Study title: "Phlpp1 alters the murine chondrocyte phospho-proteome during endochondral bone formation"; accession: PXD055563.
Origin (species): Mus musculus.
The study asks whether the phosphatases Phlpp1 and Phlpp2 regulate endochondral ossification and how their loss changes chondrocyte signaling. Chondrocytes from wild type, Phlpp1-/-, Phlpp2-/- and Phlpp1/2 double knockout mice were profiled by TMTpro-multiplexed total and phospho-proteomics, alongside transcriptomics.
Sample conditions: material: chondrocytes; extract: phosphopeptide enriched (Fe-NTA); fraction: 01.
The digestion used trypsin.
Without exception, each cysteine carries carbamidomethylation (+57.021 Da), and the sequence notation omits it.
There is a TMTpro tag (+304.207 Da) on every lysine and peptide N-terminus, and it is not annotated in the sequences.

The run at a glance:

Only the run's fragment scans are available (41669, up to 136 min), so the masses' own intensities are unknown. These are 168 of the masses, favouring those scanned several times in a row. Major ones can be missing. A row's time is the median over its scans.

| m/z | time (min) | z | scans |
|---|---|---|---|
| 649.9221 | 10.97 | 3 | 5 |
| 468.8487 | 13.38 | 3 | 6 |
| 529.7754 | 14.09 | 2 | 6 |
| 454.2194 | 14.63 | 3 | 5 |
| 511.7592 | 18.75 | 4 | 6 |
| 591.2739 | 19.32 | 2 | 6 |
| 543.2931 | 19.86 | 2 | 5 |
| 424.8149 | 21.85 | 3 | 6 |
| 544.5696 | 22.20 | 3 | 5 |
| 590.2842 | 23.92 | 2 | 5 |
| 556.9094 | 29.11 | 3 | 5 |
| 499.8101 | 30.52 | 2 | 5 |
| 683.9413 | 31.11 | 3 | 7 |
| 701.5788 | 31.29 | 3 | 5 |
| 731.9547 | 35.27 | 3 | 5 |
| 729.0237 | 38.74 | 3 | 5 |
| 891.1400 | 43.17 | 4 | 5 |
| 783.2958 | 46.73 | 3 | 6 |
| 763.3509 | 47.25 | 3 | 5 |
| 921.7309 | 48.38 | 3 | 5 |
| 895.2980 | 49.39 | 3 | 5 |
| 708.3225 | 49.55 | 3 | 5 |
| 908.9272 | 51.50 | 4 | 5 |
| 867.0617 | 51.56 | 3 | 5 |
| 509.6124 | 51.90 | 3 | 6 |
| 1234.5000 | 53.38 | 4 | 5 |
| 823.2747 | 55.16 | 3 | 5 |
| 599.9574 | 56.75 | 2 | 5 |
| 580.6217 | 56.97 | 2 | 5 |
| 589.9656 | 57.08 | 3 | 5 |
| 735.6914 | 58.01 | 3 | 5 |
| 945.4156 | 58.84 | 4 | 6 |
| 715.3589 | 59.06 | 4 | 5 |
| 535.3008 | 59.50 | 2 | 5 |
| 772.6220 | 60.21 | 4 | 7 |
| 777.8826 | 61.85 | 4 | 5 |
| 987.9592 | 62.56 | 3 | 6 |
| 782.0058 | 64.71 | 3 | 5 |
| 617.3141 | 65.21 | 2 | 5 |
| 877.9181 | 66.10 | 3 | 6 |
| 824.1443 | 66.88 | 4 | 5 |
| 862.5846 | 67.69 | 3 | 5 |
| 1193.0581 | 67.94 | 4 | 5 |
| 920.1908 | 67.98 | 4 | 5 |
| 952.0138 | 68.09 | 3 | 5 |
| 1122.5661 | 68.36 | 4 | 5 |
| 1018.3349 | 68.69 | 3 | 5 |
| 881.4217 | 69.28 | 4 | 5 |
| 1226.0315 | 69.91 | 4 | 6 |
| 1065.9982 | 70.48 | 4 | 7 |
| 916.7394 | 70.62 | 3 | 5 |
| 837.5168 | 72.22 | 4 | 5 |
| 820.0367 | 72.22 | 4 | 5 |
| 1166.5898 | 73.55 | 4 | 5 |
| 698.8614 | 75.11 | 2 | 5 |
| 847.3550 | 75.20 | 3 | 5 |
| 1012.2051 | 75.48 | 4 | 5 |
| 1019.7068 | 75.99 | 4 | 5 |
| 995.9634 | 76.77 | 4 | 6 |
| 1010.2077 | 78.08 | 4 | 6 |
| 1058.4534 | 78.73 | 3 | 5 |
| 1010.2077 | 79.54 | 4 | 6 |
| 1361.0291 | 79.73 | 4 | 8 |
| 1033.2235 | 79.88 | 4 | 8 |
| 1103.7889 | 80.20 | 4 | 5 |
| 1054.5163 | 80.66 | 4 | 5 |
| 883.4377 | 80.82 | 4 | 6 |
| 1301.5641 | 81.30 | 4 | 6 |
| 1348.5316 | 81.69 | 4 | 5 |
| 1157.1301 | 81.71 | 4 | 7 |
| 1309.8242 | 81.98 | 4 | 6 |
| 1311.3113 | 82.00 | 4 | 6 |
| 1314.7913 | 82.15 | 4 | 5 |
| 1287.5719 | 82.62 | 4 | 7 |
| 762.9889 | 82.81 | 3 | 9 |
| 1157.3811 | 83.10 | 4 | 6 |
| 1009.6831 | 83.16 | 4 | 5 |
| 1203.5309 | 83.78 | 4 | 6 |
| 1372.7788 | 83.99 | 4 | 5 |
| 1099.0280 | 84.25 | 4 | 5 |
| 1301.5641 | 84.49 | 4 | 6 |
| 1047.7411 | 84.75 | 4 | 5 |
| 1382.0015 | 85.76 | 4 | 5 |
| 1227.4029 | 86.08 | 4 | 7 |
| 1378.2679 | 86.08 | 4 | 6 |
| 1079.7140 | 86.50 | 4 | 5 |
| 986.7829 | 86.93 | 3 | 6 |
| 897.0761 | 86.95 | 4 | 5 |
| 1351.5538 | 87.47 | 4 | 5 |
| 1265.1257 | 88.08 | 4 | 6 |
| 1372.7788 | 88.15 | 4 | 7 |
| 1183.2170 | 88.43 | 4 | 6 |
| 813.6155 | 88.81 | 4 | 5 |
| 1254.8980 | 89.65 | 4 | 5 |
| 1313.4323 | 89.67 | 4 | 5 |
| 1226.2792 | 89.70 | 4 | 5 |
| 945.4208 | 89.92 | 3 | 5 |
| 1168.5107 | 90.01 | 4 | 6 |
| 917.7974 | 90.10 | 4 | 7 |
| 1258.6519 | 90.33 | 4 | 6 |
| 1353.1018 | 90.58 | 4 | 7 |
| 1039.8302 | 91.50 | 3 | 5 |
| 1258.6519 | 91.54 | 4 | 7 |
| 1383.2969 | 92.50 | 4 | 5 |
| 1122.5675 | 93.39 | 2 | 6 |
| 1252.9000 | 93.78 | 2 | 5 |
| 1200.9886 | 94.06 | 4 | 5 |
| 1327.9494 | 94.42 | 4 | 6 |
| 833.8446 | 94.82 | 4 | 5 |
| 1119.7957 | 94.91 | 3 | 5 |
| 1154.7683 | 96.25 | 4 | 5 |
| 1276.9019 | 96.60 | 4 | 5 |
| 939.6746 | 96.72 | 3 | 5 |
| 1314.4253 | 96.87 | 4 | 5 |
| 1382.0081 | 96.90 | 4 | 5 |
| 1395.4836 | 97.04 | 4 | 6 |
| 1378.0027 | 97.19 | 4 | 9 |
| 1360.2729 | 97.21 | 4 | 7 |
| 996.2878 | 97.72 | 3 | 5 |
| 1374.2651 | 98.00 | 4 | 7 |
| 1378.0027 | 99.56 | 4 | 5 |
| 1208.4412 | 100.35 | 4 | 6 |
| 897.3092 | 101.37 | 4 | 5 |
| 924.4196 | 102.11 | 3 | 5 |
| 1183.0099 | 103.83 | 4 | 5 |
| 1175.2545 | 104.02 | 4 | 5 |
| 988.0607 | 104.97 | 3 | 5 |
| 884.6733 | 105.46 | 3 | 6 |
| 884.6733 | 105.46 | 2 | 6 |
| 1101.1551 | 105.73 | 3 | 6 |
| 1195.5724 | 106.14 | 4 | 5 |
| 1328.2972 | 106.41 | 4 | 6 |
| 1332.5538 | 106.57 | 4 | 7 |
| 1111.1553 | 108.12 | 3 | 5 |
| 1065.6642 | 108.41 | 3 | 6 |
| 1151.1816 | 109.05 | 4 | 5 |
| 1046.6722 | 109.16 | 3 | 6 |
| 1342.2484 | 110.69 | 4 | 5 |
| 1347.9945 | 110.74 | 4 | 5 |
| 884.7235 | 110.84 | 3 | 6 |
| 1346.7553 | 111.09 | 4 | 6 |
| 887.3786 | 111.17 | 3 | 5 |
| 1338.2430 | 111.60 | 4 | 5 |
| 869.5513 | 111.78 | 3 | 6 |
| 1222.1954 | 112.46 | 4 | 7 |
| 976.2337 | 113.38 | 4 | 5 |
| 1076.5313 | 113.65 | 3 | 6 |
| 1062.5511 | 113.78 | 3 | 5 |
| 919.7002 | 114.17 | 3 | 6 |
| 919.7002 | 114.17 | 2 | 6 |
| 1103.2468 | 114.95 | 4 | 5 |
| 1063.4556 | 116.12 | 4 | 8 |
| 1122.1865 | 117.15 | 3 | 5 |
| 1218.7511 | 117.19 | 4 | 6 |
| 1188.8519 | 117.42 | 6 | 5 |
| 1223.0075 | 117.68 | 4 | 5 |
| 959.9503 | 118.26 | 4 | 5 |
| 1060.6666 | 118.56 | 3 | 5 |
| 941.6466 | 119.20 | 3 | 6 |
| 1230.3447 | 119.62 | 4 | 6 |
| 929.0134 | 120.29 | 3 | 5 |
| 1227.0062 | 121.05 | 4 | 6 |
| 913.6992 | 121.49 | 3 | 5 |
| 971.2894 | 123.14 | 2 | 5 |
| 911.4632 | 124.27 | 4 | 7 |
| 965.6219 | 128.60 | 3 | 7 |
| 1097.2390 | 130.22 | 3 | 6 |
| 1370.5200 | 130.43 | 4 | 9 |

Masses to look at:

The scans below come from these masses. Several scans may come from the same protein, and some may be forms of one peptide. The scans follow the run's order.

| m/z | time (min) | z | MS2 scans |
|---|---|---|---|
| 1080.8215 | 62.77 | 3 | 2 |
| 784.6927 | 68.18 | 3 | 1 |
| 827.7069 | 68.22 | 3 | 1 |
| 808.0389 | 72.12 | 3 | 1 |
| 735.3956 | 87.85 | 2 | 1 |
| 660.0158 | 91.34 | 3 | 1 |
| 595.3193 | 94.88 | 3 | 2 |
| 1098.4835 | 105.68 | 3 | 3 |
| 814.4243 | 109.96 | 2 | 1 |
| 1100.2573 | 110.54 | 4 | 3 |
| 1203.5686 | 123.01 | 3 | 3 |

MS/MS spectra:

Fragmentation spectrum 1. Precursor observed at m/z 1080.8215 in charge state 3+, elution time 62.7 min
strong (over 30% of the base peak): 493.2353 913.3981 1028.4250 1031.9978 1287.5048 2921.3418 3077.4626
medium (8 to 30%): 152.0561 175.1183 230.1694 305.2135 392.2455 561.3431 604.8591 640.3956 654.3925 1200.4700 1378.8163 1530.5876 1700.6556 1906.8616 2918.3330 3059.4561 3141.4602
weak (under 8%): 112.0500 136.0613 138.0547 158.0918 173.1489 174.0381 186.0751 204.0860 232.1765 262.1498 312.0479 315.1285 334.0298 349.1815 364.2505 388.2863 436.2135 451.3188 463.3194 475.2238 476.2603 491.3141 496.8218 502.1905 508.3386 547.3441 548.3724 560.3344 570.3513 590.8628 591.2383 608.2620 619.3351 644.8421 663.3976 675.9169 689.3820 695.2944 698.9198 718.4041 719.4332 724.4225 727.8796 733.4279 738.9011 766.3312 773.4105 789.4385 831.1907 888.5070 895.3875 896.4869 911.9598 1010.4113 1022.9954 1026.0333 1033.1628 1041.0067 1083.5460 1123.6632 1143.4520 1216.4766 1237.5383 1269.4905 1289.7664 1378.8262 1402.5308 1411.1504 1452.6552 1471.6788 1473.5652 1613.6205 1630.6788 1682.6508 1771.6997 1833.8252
Assigned peaks:
mz,ion
175.1183,y1 +R
262.1498,y2 +S
349.1815,y3 +S
436.2135,y4 +S
493.2353,y5 +G
608.2620,y6 +D
695.2944,y7 +S
766.3312,y8 +A
913.3981,y9 +F
1028.4250,y10 +D
1143.4520,y11 +D
1200.4700,y12 +G
1287.5048,y13 +S
1402.5308,y14 +D
1473.5652,y15 +A
1530.5876,y16 +G
392.2455,b1 +S
491.3141,b2 +V
738.9011,b8²⁺
158.0918,y1-NH3
475.2238,y5-H2O
591.2383,y6-NH3
895.3875,y9-H2O
1010.4113,y10-H2O
1269.4905,y13-H2O
1613.6205,y17-CH4SO
1700.6556,y18-CH4SO
1771.6997,y19-CH4SO
560.3344,b3-H3PO4
496.8218,b4-H3PO4²⁺
561.3431,b5-H3PO4²⁺
604.8591,b6-H3PO4²⁺
644.8421,b6-H2O²⁺
654.3925,b7-H3PO4²⁺
1378.8163,b8-H3PO4
733.4279,b9-H3PO4²⁺
773.4105,b9-H2O²⁺
364.2505,a1
463.3194,a2
305.2135,intact tag
ID: SVS[Phospho]KESVASM[Oxidation]GADSGDDFASDGSSSR, probability 0.98
From: Golgin subfamily A member 1 (Golga1, Q9CW79)

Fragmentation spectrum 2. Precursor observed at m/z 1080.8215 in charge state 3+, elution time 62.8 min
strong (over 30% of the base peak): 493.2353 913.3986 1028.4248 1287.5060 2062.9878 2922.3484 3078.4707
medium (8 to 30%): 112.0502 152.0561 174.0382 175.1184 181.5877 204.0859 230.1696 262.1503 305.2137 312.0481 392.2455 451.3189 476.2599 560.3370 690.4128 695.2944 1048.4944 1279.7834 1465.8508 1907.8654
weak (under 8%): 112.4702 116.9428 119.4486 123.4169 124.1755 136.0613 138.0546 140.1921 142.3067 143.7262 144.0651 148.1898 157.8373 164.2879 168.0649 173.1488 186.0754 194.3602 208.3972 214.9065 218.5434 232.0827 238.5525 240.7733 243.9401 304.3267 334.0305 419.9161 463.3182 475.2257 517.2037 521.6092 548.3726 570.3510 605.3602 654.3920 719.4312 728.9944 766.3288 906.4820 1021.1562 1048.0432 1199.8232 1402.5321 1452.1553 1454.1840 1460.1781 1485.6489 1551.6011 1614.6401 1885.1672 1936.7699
The same precursor as scan 1 and at about the same time. A modification may sit on another residue here, which would move the fragments between the two sites. The peaks in common include scan 1's y2, y5, y7, y8, y9, y10, y13 and y14.
Assigned peaks:
mz,ion
175.1184,y1 +R
262.1503,y2 +S
493.2353,y5 +GSS
695.2944,y7 +SD
766.3288,y8 +A
913.3986,y9 +F
1028.4248,y10 +D
1287.5060,y13 +SGD
1402.5321,y14 +D
392.2455,b1 +S
570.3510,b5²⁺
475.2257,y5-H2O
560.3370,b3-H2O
654.3920,b7-H3PO4²⁺
1465.8508,b9-H3PO4
463.3182,a2
305.2137,intact tag
ID: SVSKES[Phospho]VASM[Oxidation]GADSGDDFASDGSSSR, probability 0.80 or SVS[Phospho]KESVASM[Oxidation]GADSGDDFASDGSSSR, probability 0.15
Too few site-determining ions to place the modification firmly.
From: Golgin subfamily A member 1 (Golga1, Q9CW79)

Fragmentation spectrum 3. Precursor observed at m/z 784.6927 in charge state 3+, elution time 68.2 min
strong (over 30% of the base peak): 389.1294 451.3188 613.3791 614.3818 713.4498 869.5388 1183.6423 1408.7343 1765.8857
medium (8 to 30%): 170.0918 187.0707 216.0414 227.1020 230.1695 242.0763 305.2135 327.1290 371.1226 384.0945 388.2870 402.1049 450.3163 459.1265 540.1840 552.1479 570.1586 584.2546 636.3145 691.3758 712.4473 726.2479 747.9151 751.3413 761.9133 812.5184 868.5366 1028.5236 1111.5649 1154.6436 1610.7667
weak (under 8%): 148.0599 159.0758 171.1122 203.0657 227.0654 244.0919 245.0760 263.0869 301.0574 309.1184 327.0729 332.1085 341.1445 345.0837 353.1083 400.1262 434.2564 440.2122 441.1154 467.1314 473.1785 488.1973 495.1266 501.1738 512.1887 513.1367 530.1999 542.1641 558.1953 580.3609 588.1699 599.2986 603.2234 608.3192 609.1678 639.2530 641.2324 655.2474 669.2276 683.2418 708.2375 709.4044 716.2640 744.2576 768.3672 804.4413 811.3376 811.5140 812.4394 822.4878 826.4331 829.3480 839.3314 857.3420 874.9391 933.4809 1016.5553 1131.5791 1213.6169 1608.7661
Assigned peaks:
mz,ion
148.0599,y1 +E
263.0869,y2 +D
434.2564,b1 +E
636.3145,b3 +SD
751.3413,b4 +D
1183.6423,b5 +K
761.9133,b8²⁺ +PEI
826.4331,b9²⁺ +E
933.4809,b11²⁺ +DV
245.0760,y2-H2O
332.1085,y3-H3PO4
389.1294,y4-H3PO4
488.1973,y5-H3PO4
603.2234,y6-H3PO4
874.9391,b10-H2O²⁺
608.3192,a3
305.2135,intact tag
ID: ESDDKPEIEDVGS[Phospho]DE, probability 0.99
From: Heat shock protein HSP 90-alpha (Hsp90aa1, P07901)

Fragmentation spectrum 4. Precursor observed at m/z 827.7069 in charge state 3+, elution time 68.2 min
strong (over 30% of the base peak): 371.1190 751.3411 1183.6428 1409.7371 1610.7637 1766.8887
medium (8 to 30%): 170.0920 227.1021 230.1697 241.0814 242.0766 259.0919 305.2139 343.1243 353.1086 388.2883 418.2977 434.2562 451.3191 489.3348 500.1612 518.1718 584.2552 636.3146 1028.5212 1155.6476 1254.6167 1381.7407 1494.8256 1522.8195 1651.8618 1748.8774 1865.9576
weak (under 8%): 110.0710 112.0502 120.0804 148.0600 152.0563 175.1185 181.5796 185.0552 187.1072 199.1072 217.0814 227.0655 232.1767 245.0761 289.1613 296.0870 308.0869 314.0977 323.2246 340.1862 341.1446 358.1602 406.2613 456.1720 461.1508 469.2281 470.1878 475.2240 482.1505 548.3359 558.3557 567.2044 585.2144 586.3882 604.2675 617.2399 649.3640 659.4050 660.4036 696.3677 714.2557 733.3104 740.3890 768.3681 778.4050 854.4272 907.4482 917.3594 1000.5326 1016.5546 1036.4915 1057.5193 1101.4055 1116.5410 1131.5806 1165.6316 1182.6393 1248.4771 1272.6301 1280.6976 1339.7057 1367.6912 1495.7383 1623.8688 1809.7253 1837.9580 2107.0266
Compared with scan 3, the neutral mass is about 129.04 Da heavier. Shared peaks include that scan's b1, b3, b4, b5 and y1.
Assigned peaks:
mz,ion
148.0600,y1 +E
434.2562,b1 +E
636.3146,b3 +SD
751.3411,b4 +D
1183.6428,b5 +K
1280.6976,b6 +P
1409.7371,b7 +E
1522.8195,b8 +I
1651.8618,b9 +E
1766.8887,b10 +D
1865.9576,b11 +V
259.0919,y2-H2O
461.1508,y4-H3PO4
518.1718,y5-H3PO4
617.2399,y6-H3PO4
1165.6316,b5-H2O
696.3677,b7-H2O²⁺
1748.8774,b10-H2O
1036.4915,b13-H2O²⁺
2107.0266,b14-H3PO4
406.2613,a1
1155.6476,a5
1381.7407,a7
1494.8256,a8
1623.8688,a9
1837.9580,a11
199.1072,internal PE-CO
217.0814,internal ED-CO
227.0655,internal ED-H2O
227.1021,internal PE
245.0761,internal ED
340.1862,internal PEI
358.1602,internal IED
469.2281,internal PEIE
548.3359,internal DK
584.2552,internal PEIED
659.4050,internal KPE
305.2139,intact tag
ID: ESDDKPEIEDVGS[Phospho]DEE, probability 0.99
From: Heat shock protein HSP 90-alpha (Hsp90aa1, P07901)

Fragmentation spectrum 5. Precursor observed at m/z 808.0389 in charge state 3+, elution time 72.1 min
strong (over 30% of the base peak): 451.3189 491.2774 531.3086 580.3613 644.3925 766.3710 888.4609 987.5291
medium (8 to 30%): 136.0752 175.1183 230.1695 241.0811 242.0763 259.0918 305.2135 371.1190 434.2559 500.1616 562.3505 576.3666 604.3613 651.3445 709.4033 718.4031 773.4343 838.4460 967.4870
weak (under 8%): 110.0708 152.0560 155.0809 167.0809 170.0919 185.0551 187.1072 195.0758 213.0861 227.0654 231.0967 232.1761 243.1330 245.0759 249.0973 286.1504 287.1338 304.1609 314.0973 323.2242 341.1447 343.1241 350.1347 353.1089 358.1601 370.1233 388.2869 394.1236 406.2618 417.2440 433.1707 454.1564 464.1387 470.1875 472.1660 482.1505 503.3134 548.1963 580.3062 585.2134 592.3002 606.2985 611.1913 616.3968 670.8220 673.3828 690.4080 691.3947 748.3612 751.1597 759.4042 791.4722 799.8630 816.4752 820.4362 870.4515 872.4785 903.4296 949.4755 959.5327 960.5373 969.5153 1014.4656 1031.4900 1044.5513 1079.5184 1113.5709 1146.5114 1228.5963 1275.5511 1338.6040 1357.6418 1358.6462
Assigned peaks:
mz,ion
451.3189,y1 +K
580.3613,y2 +E
709.4033,y3 +E
838.4460,y4 +E
967.4870,y5 +E
531.3086,b2 +PE
644.3925,b3 +I
773.4343,b4 +E
888.4609,b5 +D
987.5291,b6 +V
1044.5513,b7 +G
562.3505,y2-H2O
691.3947,y3-H2O
820.4362,y4-H2O
949.4755,y5-H2O
870.4515,b5-H2O
969.5153,b6-H2O
1113.5709,b8-H3PO4
1228.5963,b9-H3PO4
1357.6418,b10-H3PO4
503.3134,a2
616.3968,a3
959.5327,a6
227.0654,internal ED-H2O
231.0967,internal EE-CO
241.0811,internal EE-H2O
243.1330,internal EI
245.0759,internal ED
259.0918,internal EE
358.1601,internal IED
305.2135,intact tag
1358.6462,b10-H3PO4 iso1
ID: PEIEDVGS[Phospho]DEEEEEK, probability 0.98
From: Heat shock protein HSP 90-alpha (Hsp90aa1, P07901)

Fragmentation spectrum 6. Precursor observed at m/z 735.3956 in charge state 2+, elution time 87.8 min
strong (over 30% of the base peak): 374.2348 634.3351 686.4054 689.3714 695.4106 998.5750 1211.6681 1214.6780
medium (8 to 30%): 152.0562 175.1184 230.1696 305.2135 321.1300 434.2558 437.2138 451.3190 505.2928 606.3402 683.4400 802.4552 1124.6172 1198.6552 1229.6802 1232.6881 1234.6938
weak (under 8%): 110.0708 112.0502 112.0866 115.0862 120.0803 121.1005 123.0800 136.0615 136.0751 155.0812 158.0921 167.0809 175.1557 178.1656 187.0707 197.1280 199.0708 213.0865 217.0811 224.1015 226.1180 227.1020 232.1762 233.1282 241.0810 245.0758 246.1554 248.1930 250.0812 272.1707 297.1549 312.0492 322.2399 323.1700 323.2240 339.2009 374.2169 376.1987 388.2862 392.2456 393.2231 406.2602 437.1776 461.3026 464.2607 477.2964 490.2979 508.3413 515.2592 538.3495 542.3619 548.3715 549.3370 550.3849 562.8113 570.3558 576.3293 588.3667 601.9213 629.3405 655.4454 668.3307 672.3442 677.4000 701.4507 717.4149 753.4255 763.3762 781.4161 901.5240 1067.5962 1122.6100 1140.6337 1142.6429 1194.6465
Assigned peaks:
mz,ion
175.1184,y1 +R
246.1554,y2 +A
393.2231,y3 +F
464.2607,y4 +A
689.3714,y6 +PQ
802.4552,y7 +L
901.5240,y8 +V
998.5750,y9 +P
668.3307,b3 +S[Phospho]PV
781.4161,b4 +L
158.0921,y1-NH3
376.1987,y3-NH3
672.3442,y6-NH3
570.3558,b3-H3PO4
683.4400,b4-H3PO4
753.4255,a4
686.4054,p-H3PO4²⁺
297.1549,internal PQA
339.2009,internal LPQ
515.2592,internal PQAFA
112.0866,R-NH3 immonium
120.0803,F immonium
305.2135,intact tag
ID: S[Phospho]PVLPQAFAR, probability 0.99
From: 26S proteasome non-ATPase regulatory subunit 9 (Psmd9, Q9CR00)

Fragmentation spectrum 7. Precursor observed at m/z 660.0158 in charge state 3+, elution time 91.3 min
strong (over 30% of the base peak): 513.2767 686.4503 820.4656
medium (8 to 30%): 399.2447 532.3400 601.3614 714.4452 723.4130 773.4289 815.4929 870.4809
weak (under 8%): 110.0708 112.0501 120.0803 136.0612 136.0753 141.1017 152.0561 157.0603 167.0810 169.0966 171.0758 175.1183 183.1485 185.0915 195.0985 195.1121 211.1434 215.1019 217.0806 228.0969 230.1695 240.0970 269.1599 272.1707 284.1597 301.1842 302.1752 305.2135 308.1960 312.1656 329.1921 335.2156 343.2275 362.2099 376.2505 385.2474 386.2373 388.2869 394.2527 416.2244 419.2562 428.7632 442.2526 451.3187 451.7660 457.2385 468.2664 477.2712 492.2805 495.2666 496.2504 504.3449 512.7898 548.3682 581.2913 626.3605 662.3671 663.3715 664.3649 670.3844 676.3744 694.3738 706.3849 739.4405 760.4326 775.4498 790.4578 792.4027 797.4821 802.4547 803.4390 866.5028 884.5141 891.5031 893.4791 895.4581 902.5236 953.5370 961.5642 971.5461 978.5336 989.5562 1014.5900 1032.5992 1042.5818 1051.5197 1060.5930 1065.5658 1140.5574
Assigned peaks:
mz,ion
175.1183,y1 +R
329.1921,y3 +PG
416.2244,y4 +S
513.2767,y5 +P
626.3605,y6 +L
723.4130,y7 +P
362.2099,y7²⁺
820.4656,y8 +P
891.5031,y9 +A
978.5336,y10 +S
1065.5658,y11 +S
419.2562,b1 +N
532.3400,b2 +L
312.1656,y3-NH3
495.2666,y5-H2O
496.2504,y5-NH3
706.3849,y7-NH3
802.4547,y8-H2O
803.4390,y8-NH3
601.3614,b3-H3PO4
714.4452,b4-H3PO4
815.4929,b5-H3PO4
895.4581,b5-H2O
902.5236,b6-H3PO4
989.5562,b7-H3PO4
1060.5930,b8-H3PO4
1140.5574,b8-H2O
504.3449,a2
141.1017,internal AP-CO
167.0810,internal PS-H2O
169.0966,internal AP
183.1485,internal PL-CO
185.0915,internal PS
195.1121,internal PP
211.1434,internal PL
308.1960,internal PPL
492.2805,internal PPLPS
305.2135,intact tag
ID: NLS[Phospho]LTSSAPPLPSPGR, probability 0.99
From: WAS/WASL-interacting protein family member 1 (Wipf1, Q8K1I7)

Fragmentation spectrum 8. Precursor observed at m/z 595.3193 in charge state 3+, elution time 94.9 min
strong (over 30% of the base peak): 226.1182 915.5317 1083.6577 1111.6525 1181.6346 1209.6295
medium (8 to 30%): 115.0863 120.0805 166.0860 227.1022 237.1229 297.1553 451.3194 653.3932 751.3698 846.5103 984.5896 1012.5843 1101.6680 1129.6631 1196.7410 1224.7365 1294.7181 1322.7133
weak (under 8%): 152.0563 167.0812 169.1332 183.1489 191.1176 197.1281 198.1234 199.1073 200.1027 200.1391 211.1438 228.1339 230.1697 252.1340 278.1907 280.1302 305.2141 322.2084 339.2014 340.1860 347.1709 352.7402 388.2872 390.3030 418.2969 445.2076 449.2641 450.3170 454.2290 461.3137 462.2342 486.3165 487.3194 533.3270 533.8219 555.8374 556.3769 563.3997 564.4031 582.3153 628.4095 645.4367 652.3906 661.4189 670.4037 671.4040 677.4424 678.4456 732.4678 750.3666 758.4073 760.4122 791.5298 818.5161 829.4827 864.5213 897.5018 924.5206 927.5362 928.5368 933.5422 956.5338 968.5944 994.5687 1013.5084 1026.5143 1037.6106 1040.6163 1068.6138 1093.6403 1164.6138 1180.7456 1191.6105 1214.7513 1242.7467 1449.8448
Assigned peaks:
mz,ion
166.0860,y1 +F
237.1229,y2 +A
462.2342,y4 +PQ
461.3137,b1 +R
645.4367,b3 +LA
732.4678,b4 +S
846.5103,b5 +N
1013.5084,b6 +S[Phospho]
1209.6295,b8 +PV
1322.7133,b9 +L
347.1709,y3-H2O
445.2076,y4-NH3
628.4095,b3-NH3
829.4827,b5-NH3
915.5317,b6-H3PO4
1012.5843,b7-H3PO4
1111.6525,b8-H3PO4
1191.6105,b8-H2O
1224.7365,b9-H3PO4
1449.8448,b11-H3PO4
818.5161,a5
1181.6346,a8
1294.7181,a9
169.1332,internal PV-CO
183.1489,internal LP-CO
197.1281,internal PV
198.1234,internal PQ-CO
200.1027,internal QA
211.1438,internal LP
226.1182,internal PQ
297.1553,internal PQA
339.2014,internal LPQ
120.0805,F immonium
305.2141,intact tag
ID: RLASNS[Phospho]PVLPQAF, probability 0.99
From: 26S proteasome non-ATPase regulatory subunit 9 (Psmd9, Q9CR00)

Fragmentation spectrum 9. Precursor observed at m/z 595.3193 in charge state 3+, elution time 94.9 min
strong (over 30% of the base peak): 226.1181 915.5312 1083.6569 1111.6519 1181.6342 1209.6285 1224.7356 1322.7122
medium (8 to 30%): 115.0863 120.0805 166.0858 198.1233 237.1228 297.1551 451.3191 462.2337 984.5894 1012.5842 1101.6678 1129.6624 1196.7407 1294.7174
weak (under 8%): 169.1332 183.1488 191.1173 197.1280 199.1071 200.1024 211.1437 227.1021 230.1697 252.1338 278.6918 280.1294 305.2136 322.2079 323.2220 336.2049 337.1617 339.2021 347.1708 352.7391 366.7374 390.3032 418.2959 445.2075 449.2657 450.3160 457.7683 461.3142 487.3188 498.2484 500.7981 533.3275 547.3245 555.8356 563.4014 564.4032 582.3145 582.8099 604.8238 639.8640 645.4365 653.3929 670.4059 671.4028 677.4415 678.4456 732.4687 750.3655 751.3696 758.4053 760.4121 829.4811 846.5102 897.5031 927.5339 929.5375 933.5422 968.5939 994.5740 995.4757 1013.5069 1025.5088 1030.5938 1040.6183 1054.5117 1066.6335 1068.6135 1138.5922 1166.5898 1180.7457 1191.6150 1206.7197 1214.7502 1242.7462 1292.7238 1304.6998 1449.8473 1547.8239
The same precursor as scan 8 and at about the same time. Shared peaks include scan 8's b4, b5, b6, b8, b9, y1, y2 and y4.
Assigned peaks:
mz,ion
166.0858,y1 +F
237.1228,y2 +A
462.2337,y4 +PQ
461.3142,b1 +R
645.4365,b3 +LA
323.2220,b3²⁺
732.4687,b4 +S
366.7374,b4²⁺
846.5102,b5 +N
1013.5069,b6 +S[Phospho]
1209.6285,b8 +PV
1322.7122,b9 +L
1547.8239,b11 +PQ
347.1708,y3-H2O
445.2075,y4-NH3
829.4811,b5-NH3
915.5312,b6-H3PO4
498.2484,b6-H2O²⁺
1012.5842,b7-H3PO4
1111.6519,b8-H3PO4
1191.6150,b8-H2O
1224.7356,b9-H3PO4
1304.6998,b9-H2O
1449.8473,b11-H3PO4
1181.6342,a8
1294.7174,a9
169.1332,internal PV-CO
183.1488,internal LP-CO
197.1280,internal PV
198.1233,internal PQ-CO
200.1024,internal QA
211.1437,internal LP
226.1181,internal PQ
297.1551,internal PQA
339.2021,internal LPQ
120.0805,F immonium
305.2136,intact tag
ID: RLASNS[Phospho]PVLPQAF, probability 0.99
From: 26S proteasome non-ATPase regulatory subunit 9 (Psmd9, Q9CR00)

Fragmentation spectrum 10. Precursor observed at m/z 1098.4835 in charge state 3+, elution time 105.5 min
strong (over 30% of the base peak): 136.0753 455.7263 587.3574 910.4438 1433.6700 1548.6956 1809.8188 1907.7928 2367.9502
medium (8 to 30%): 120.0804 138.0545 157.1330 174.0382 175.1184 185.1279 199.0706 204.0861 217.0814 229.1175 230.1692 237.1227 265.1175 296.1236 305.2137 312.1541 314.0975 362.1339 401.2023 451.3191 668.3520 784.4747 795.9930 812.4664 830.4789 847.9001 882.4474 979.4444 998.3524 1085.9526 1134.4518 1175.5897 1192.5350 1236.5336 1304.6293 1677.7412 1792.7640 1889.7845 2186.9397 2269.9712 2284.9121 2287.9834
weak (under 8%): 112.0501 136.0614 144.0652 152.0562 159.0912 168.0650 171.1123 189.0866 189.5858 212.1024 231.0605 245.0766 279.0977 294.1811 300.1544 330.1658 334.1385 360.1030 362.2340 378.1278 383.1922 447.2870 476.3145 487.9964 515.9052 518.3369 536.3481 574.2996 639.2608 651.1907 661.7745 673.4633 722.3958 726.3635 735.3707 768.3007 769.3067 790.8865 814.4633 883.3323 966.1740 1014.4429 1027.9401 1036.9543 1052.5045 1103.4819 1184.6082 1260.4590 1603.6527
Assigned peaks:
mz,ion
296.1236,y2 +YN
362.2340,b1 +G
518.3369,b2 +R
910.4438,b5 +S[Phospho]PQ
455.7263,b5²⁺
1175.5897,b8 +PPA
1304.6293,b9 +E
1433.6700,b10 +E
1548.6956,b11 +D
1677.7412,b12 +E
1792.7640,b13 +D
1907.7928,b14 +D
1027.9401,b15²⁺ +F
2284.9121,b17 +DD
279.0977,y2-NH3
587.3574,b3-H3PO4
294.1811,b3-H3PO4²⁺
812.4664,b5-H3PO4
668.3520,b10-H3PO4²⁺
847.9001,b13-H3PO4²⁺
1809.8188,b14-H3PO4
1889.7845,b14-H2O
2186.9397,b17-H3PO4
1134.4518,b17-NH3²⁺
2287.9834,b18-H3PO4
2367.9502,b18-H2O
882.4474,a5
157.1330,internal AI-CO
171.1123,internal VA
185.1279,internal AI
189.0866,internal DT-CO
199.0706,internal DT-H2O
217.0814,internal DT
229.1175,internal ID
231.0605,internal DD
237.1227,internal TY-CO
245.0766,internal ED
265.1175,internal TY
300.1544,internal AID
312.1541,internal DTL-H2O
330.1658,internal DTL
360.1030,internal DED
378.1278,internal DDF
401.2023,internal AIDT
639.2608,internal PPAEED
120.0804,F immonium
136.0753,Y immonium
305.2137,intact tag
ID: GRS[Phospho]PQPPAEEDEDDFDDTLVAIDTYN, probability 0.99
From: Heterogeneous nuclear ribonucleoprotein U-like protein 1 (Hnrnpul1, Q8VDM6)

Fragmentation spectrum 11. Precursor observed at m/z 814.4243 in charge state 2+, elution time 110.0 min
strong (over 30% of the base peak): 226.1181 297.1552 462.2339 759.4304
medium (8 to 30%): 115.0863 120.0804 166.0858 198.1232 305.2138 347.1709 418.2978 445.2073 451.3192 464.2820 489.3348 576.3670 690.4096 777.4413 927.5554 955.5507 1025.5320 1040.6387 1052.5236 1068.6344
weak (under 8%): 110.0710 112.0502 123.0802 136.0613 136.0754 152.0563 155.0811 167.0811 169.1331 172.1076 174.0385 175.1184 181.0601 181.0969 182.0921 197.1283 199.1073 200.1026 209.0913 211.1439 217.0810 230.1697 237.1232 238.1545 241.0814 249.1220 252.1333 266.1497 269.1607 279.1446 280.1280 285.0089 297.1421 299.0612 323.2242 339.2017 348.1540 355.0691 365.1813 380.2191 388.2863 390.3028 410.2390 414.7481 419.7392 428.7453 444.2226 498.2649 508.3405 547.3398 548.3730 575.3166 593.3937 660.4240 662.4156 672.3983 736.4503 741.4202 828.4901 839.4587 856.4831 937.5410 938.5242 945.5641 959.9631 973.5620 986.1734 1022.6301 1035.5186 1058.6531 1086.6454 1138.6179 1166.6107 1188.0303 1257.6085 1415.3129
Relative to scan 8, the neutral mass is about 156.10 Da lighter. The peaks in common include scan 8's y1, y2 and y4. Shifted by that mass: that scan's b3 to 489.3348 (b2 here), b4 to 576.3670 (b3 here), b5 to 690.4096 (b4 here), b9 to 1166.6107 (b8 here).
Assigned peaks:
mz,ion
166.0858,y1 +F
237.1232,y2 +A
365.1813,y3 +Q
462.2339,y4 +P
575.3166,y5 +L
418.2978,b1 +L
489.3348,b2 +A
576.3670,b3 +S
690.4096,b4 +N
1166.6107,b8
347.1709,y3-H2O
348.1540,y3-NH3
444.2226,y4-H2O
445.2073,y4-NH3
672.3983,b4-H2O
759.4304,b5-H3PO4
856.4831,b6-H3PO4
955.5507,b7-H3PO4
1035.5186,b7-H2O
1068.6344,b8-H3PO4
390.3028,a1
548.3730,a3
662.4156,a4
1138.6179,a8
297.1552,internal PQA
339.2017,internal LPQ
410.2390,internal LPQA
120.0804,F immonium
305.2138,intact tag
ID: LASNS[Phospho]PVLPQAF, probability 0.99
From: 26S proteasome non-ATPase regulatory subunit 9 (Psmd9, Q9CR00)

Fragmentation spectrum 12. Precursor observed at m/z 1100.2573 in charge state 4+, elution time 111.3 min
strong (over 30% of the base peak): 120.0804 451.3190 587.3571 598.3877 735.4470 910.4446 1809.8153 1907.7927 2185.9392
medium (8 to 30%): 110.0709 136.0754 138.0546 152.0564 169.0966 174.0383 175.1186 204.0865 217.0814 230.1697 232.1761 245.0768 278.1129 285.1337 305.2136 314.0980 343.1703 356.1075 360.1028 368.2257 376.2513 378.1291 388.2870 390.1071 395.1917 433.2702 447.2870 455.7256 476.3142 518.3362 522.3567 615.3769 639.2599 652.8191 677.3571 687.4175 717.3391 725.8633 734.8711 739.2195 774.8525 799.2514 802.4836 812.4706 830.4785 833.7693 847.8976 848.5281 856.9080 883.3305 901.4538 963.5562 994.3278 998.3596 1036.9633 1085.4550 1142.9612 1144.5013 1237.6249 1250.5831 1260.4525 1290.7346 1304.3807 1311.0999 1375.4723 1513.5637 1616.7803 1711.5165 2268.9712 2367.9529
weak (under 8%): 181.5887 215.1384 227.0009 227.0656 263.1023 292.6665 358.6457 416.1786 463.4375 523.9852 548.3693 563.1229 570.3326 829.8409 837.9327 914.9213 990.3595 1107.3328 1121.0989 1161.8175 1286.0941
Compared with scan 10, the neutral mass is about 1104.57 Da heavier. The peaks in common include scan 10's b2, b5, b5²⁺ and b14.
Assigned peaks:
mz,ion
451.3190,y1 +K
598.3877,y2 +F
735.4470,y3 +H
368.2257,y3²⁺
848.5281,y4 +L
963.5562,y5 +D
1237.6249,y7 +NC
1616.7803,y10 +DTY
518.3362,b2 +GR
343.1703,b3²⁺ +S[Phospho]
910.4446,b5 +PQ
455.7256,b5²⁺
652.8191,b9²⁺
717.3391,b10²⁺ +E
774.8525,b11²⁺ +D
1907.7927,b14 +EDD
1085.4550,b16²⁺ +FD
1142.9612,b17²⁺ +D
856.9080,y11-NH3²⁺
587.3571,b3-H3PO4
812.4706,b5-H3PO4
725.8633,b11-H3PO4²⁺
847.8976,b13-H3PO4²⁺
1809.8153,b14-H3PO4
2367.9529,b18-H2O
1144.5013,b18-H3PO4²⁺
1250.5831,b20-H3PO4²⁺
1286.0941,b21-H3PO4²⁺
169.0966,internal PA
215.1384,internal TL
217.0814,internal DT
227.0656,internal ED-H2O
245.0768,internal ED
263.1023,internal DF
278.1129,internal YN
285.1337,internal HF
360.1028,internal DED
378.1291,internal DDF
390.1071,internal NCD
395.1917,internal PPAE
639.2599,internal PPAEED
110.0709,H immonium
120.0804,F immonium
136.0754,Y immonium
305.2136,intact tag
ID: GRS[Phospho]PQPPAEEDEDDFDDTLVAIDTYNCDLHFK, probability 0.99
From: Heterogeneous nuclear ribonucleoprotein U-like protein 1 (Hnrnpul1, Q8VDM6)

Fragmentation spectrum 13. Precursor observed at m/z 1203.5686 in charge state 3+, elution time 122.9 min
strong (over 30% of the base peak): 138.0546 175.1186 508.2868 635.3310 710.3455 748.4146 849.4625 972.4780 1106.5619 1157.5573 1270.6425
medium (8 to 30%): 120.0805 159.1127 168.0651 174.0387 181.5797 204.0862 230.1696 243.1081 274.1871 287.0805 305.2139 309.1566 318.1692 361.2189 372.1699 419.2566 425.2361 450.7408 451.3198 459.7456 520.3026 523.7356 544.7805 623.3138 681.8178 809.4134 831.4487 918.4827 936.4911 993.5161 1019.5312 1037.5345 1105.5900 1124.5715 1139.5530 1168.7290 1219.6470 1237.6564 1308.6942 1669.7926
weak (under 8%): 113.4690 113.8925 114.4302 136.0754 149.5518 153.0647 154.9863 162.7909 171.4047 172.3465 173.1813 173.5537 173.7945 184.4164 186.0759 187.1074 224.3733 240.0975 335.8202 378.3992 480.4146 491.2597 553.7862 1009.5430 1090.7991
Assigned peaks:
mz,ion
175.1186,y1 +R
274.1871,y2 +V
361.2189,y3 +S
508.2868,y4 +F
623.3138,y5 +D
710.3455,y6 +S
809.4134,y7 +V
972.4780,y8 +Y
1157.5573,y10 +GQ
1270.6425,y11 +L
419.2566,b1 +N
520.3026,b2 +T
635.3310,b3 +D
748.4146,b4 +L
849.4625,b5 +T
936.4911,b6 +S
1037.5345,b7 +T
1124.5715,b8 +S
1237.6564,b9 +L
1308.6942,b10 +A
491.2597,y4-NH3
1139.5530,y10-H2O
1669.7926,y15-H3PO4
831.4487,b5-H2O
918.4827,b6-H2O
1019.5312,b7-H2O
1106.5619,b8-H2O
1219.6470,b9-H2O
1009.5430,a7
159.1127,internal VS-CO
187.1074,internal VS
243.1081,internal NQ
120.0805,F immonium
136.0754,Y immonium
305.2139,intact tag
ID: NTDLTSTSLAGSNQFGS[Phospho]CILGQYVSDFSVR, probability 0.80 or NTDLTSTSLAGS[Phospho]NQFGSCILGQYVSDFSVR, probability 0.20
Too few site-determining ions to place the modification firmly.
From: Metal transporter CNNM4 (Cnnm4, Q69ZF7)

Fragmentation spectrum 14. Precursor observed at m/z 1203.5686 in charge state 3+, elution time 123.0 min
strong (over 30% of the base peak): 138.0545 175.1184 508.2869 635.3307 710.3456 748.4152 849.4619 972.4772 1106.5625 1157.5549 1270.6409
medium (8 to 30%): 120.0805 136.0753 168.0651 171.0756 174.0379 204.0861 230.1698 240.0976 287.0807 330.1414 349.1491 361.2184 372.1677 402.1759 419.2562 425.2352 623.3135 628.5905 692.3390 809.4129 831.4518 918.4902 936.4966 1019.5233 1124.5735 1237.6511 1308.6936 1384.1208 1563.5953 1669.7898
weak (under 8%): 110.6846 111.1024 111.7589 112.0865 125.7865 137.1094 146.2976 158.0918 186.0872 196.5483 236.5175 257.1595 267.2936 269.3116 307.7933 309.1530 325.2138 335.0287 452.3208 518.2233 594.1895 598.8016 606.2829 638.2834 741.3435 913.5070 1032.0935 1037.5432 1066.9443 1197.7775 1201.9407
Assigned peaks:
mz,ion
175.1184,y1 +R
361.2184,y3 +SV
508.2869,y4 +F
623.3135,y5 +D
710.3456,y6 +S
809.4129,y7 +V
972.4772,y8 +Y
1157.5549,y10 +GQ
1270.6409,y11 +L
419.2562,b1 +N
635.3307,b3 +TD
748.4152,b4 +L
849.4619,b5 +T
936.4966,b6 +S
1037.5432,b7 +T
1124.5735,b8 +S
1237.6511,b9 +L
1308.6936,b10 +A
158.0918,y1-NH3
257.1595,y2-NH3
606.2829,y5-NH3
692.3390,y6-H2O
1669.7898,y15-H3PO4
831.4518,b5-H2O
918.4902,b6-H2O
1019.5233,b7-H2O
1106.5625,b8-H2O
186.0872,internal GQ
330.1414,internal SNQ
349.1491,internal GQY
112.0865,R-NH3 immonium
120.0805,F immonium
136.0753,Y immonium
ID: NTDLTSTSLAGSNQFGS[Phospho]CILGQYVSDFSVR, probability 0.80 or NTDLTSTSLAGS[Phospho]NQFGSCILGQYVSDFSVR, probability 0.20
Too few site-determining ions to place the modification firmly.
From: Metal transporter CNNM4 (Cnnm4, Q69ZF7)

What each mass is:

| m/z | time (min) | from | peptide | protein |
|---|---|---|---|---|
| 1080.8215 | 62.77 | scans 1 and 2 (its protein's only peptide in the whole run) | SVS[Phospho]KESVASM[Oxidation]GADSGDDFASDGSSSR | Golga1 (rests on one peptide) |
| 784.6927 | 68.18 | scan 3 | ESDDKPEIEDVGS[Phospho]DE | Hsp90aa1 |
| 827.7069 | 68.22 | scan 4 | ESDDKPEIEDVGS[Phospho]DEE | Hsp90aa1 |
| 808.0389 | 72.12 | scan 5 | PEIEDVGS[Phospho]DEEEEEK | Hsp90aa1 |
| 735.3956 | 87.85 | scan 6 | S[Phospho]PVLPQAFAR | Psmd9 |
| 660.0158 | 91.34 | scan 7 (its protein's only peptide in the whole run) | NLS[Phospho]LTSSAPPLPSPGR | Wipf1 (rests on one peptide) |
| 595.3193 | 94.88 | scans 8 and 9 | RLASNS[Phospho]PVLPQAF | Psmd9 |
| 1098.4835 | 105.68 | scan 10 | GRS[Phospho]PQPPAEEDEDDFDDTLVAIDTYN | Hnrnpul1 |
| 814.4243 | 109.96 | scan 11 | LASNS[Phospho]PVLPQAF | Psmd9 |
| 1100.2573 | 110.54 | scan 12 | GRS[Phospho]PQPPAEEDEDDFDDTLVAIDTYNCDLHFK | Hnrnpul1 |
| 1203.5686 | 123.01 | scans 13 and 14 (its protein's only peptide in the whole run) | NTDLTSTSLAGSNQFGS[Phospho]CILGQYVSDFSVR (site uncertain) | Cnnm4 (rests on one peptide) |

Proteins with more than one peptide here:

- Scans 3, 4 and 5: 3 peptides of Heat shock protein HSP 90-alpha (Hsp90aa1, P07901). These scans cover residues 251-270 of its 733 residues.
- Scans 6, 8, 9 and 11: 3 peptides of 26S proteasome non-ATPase regulatory subunit 9 (Psmd9, Q9CR00). These scans cover residues 123-137 of its 222 residues.
- Scans 10 and 12: 2 peptides of Heterogeneous nuclear ribonucleoprotein U-like protein 1 (Hnrnpul1, Q8VDM6). These scans cover residues 193-224 of its 859 residues.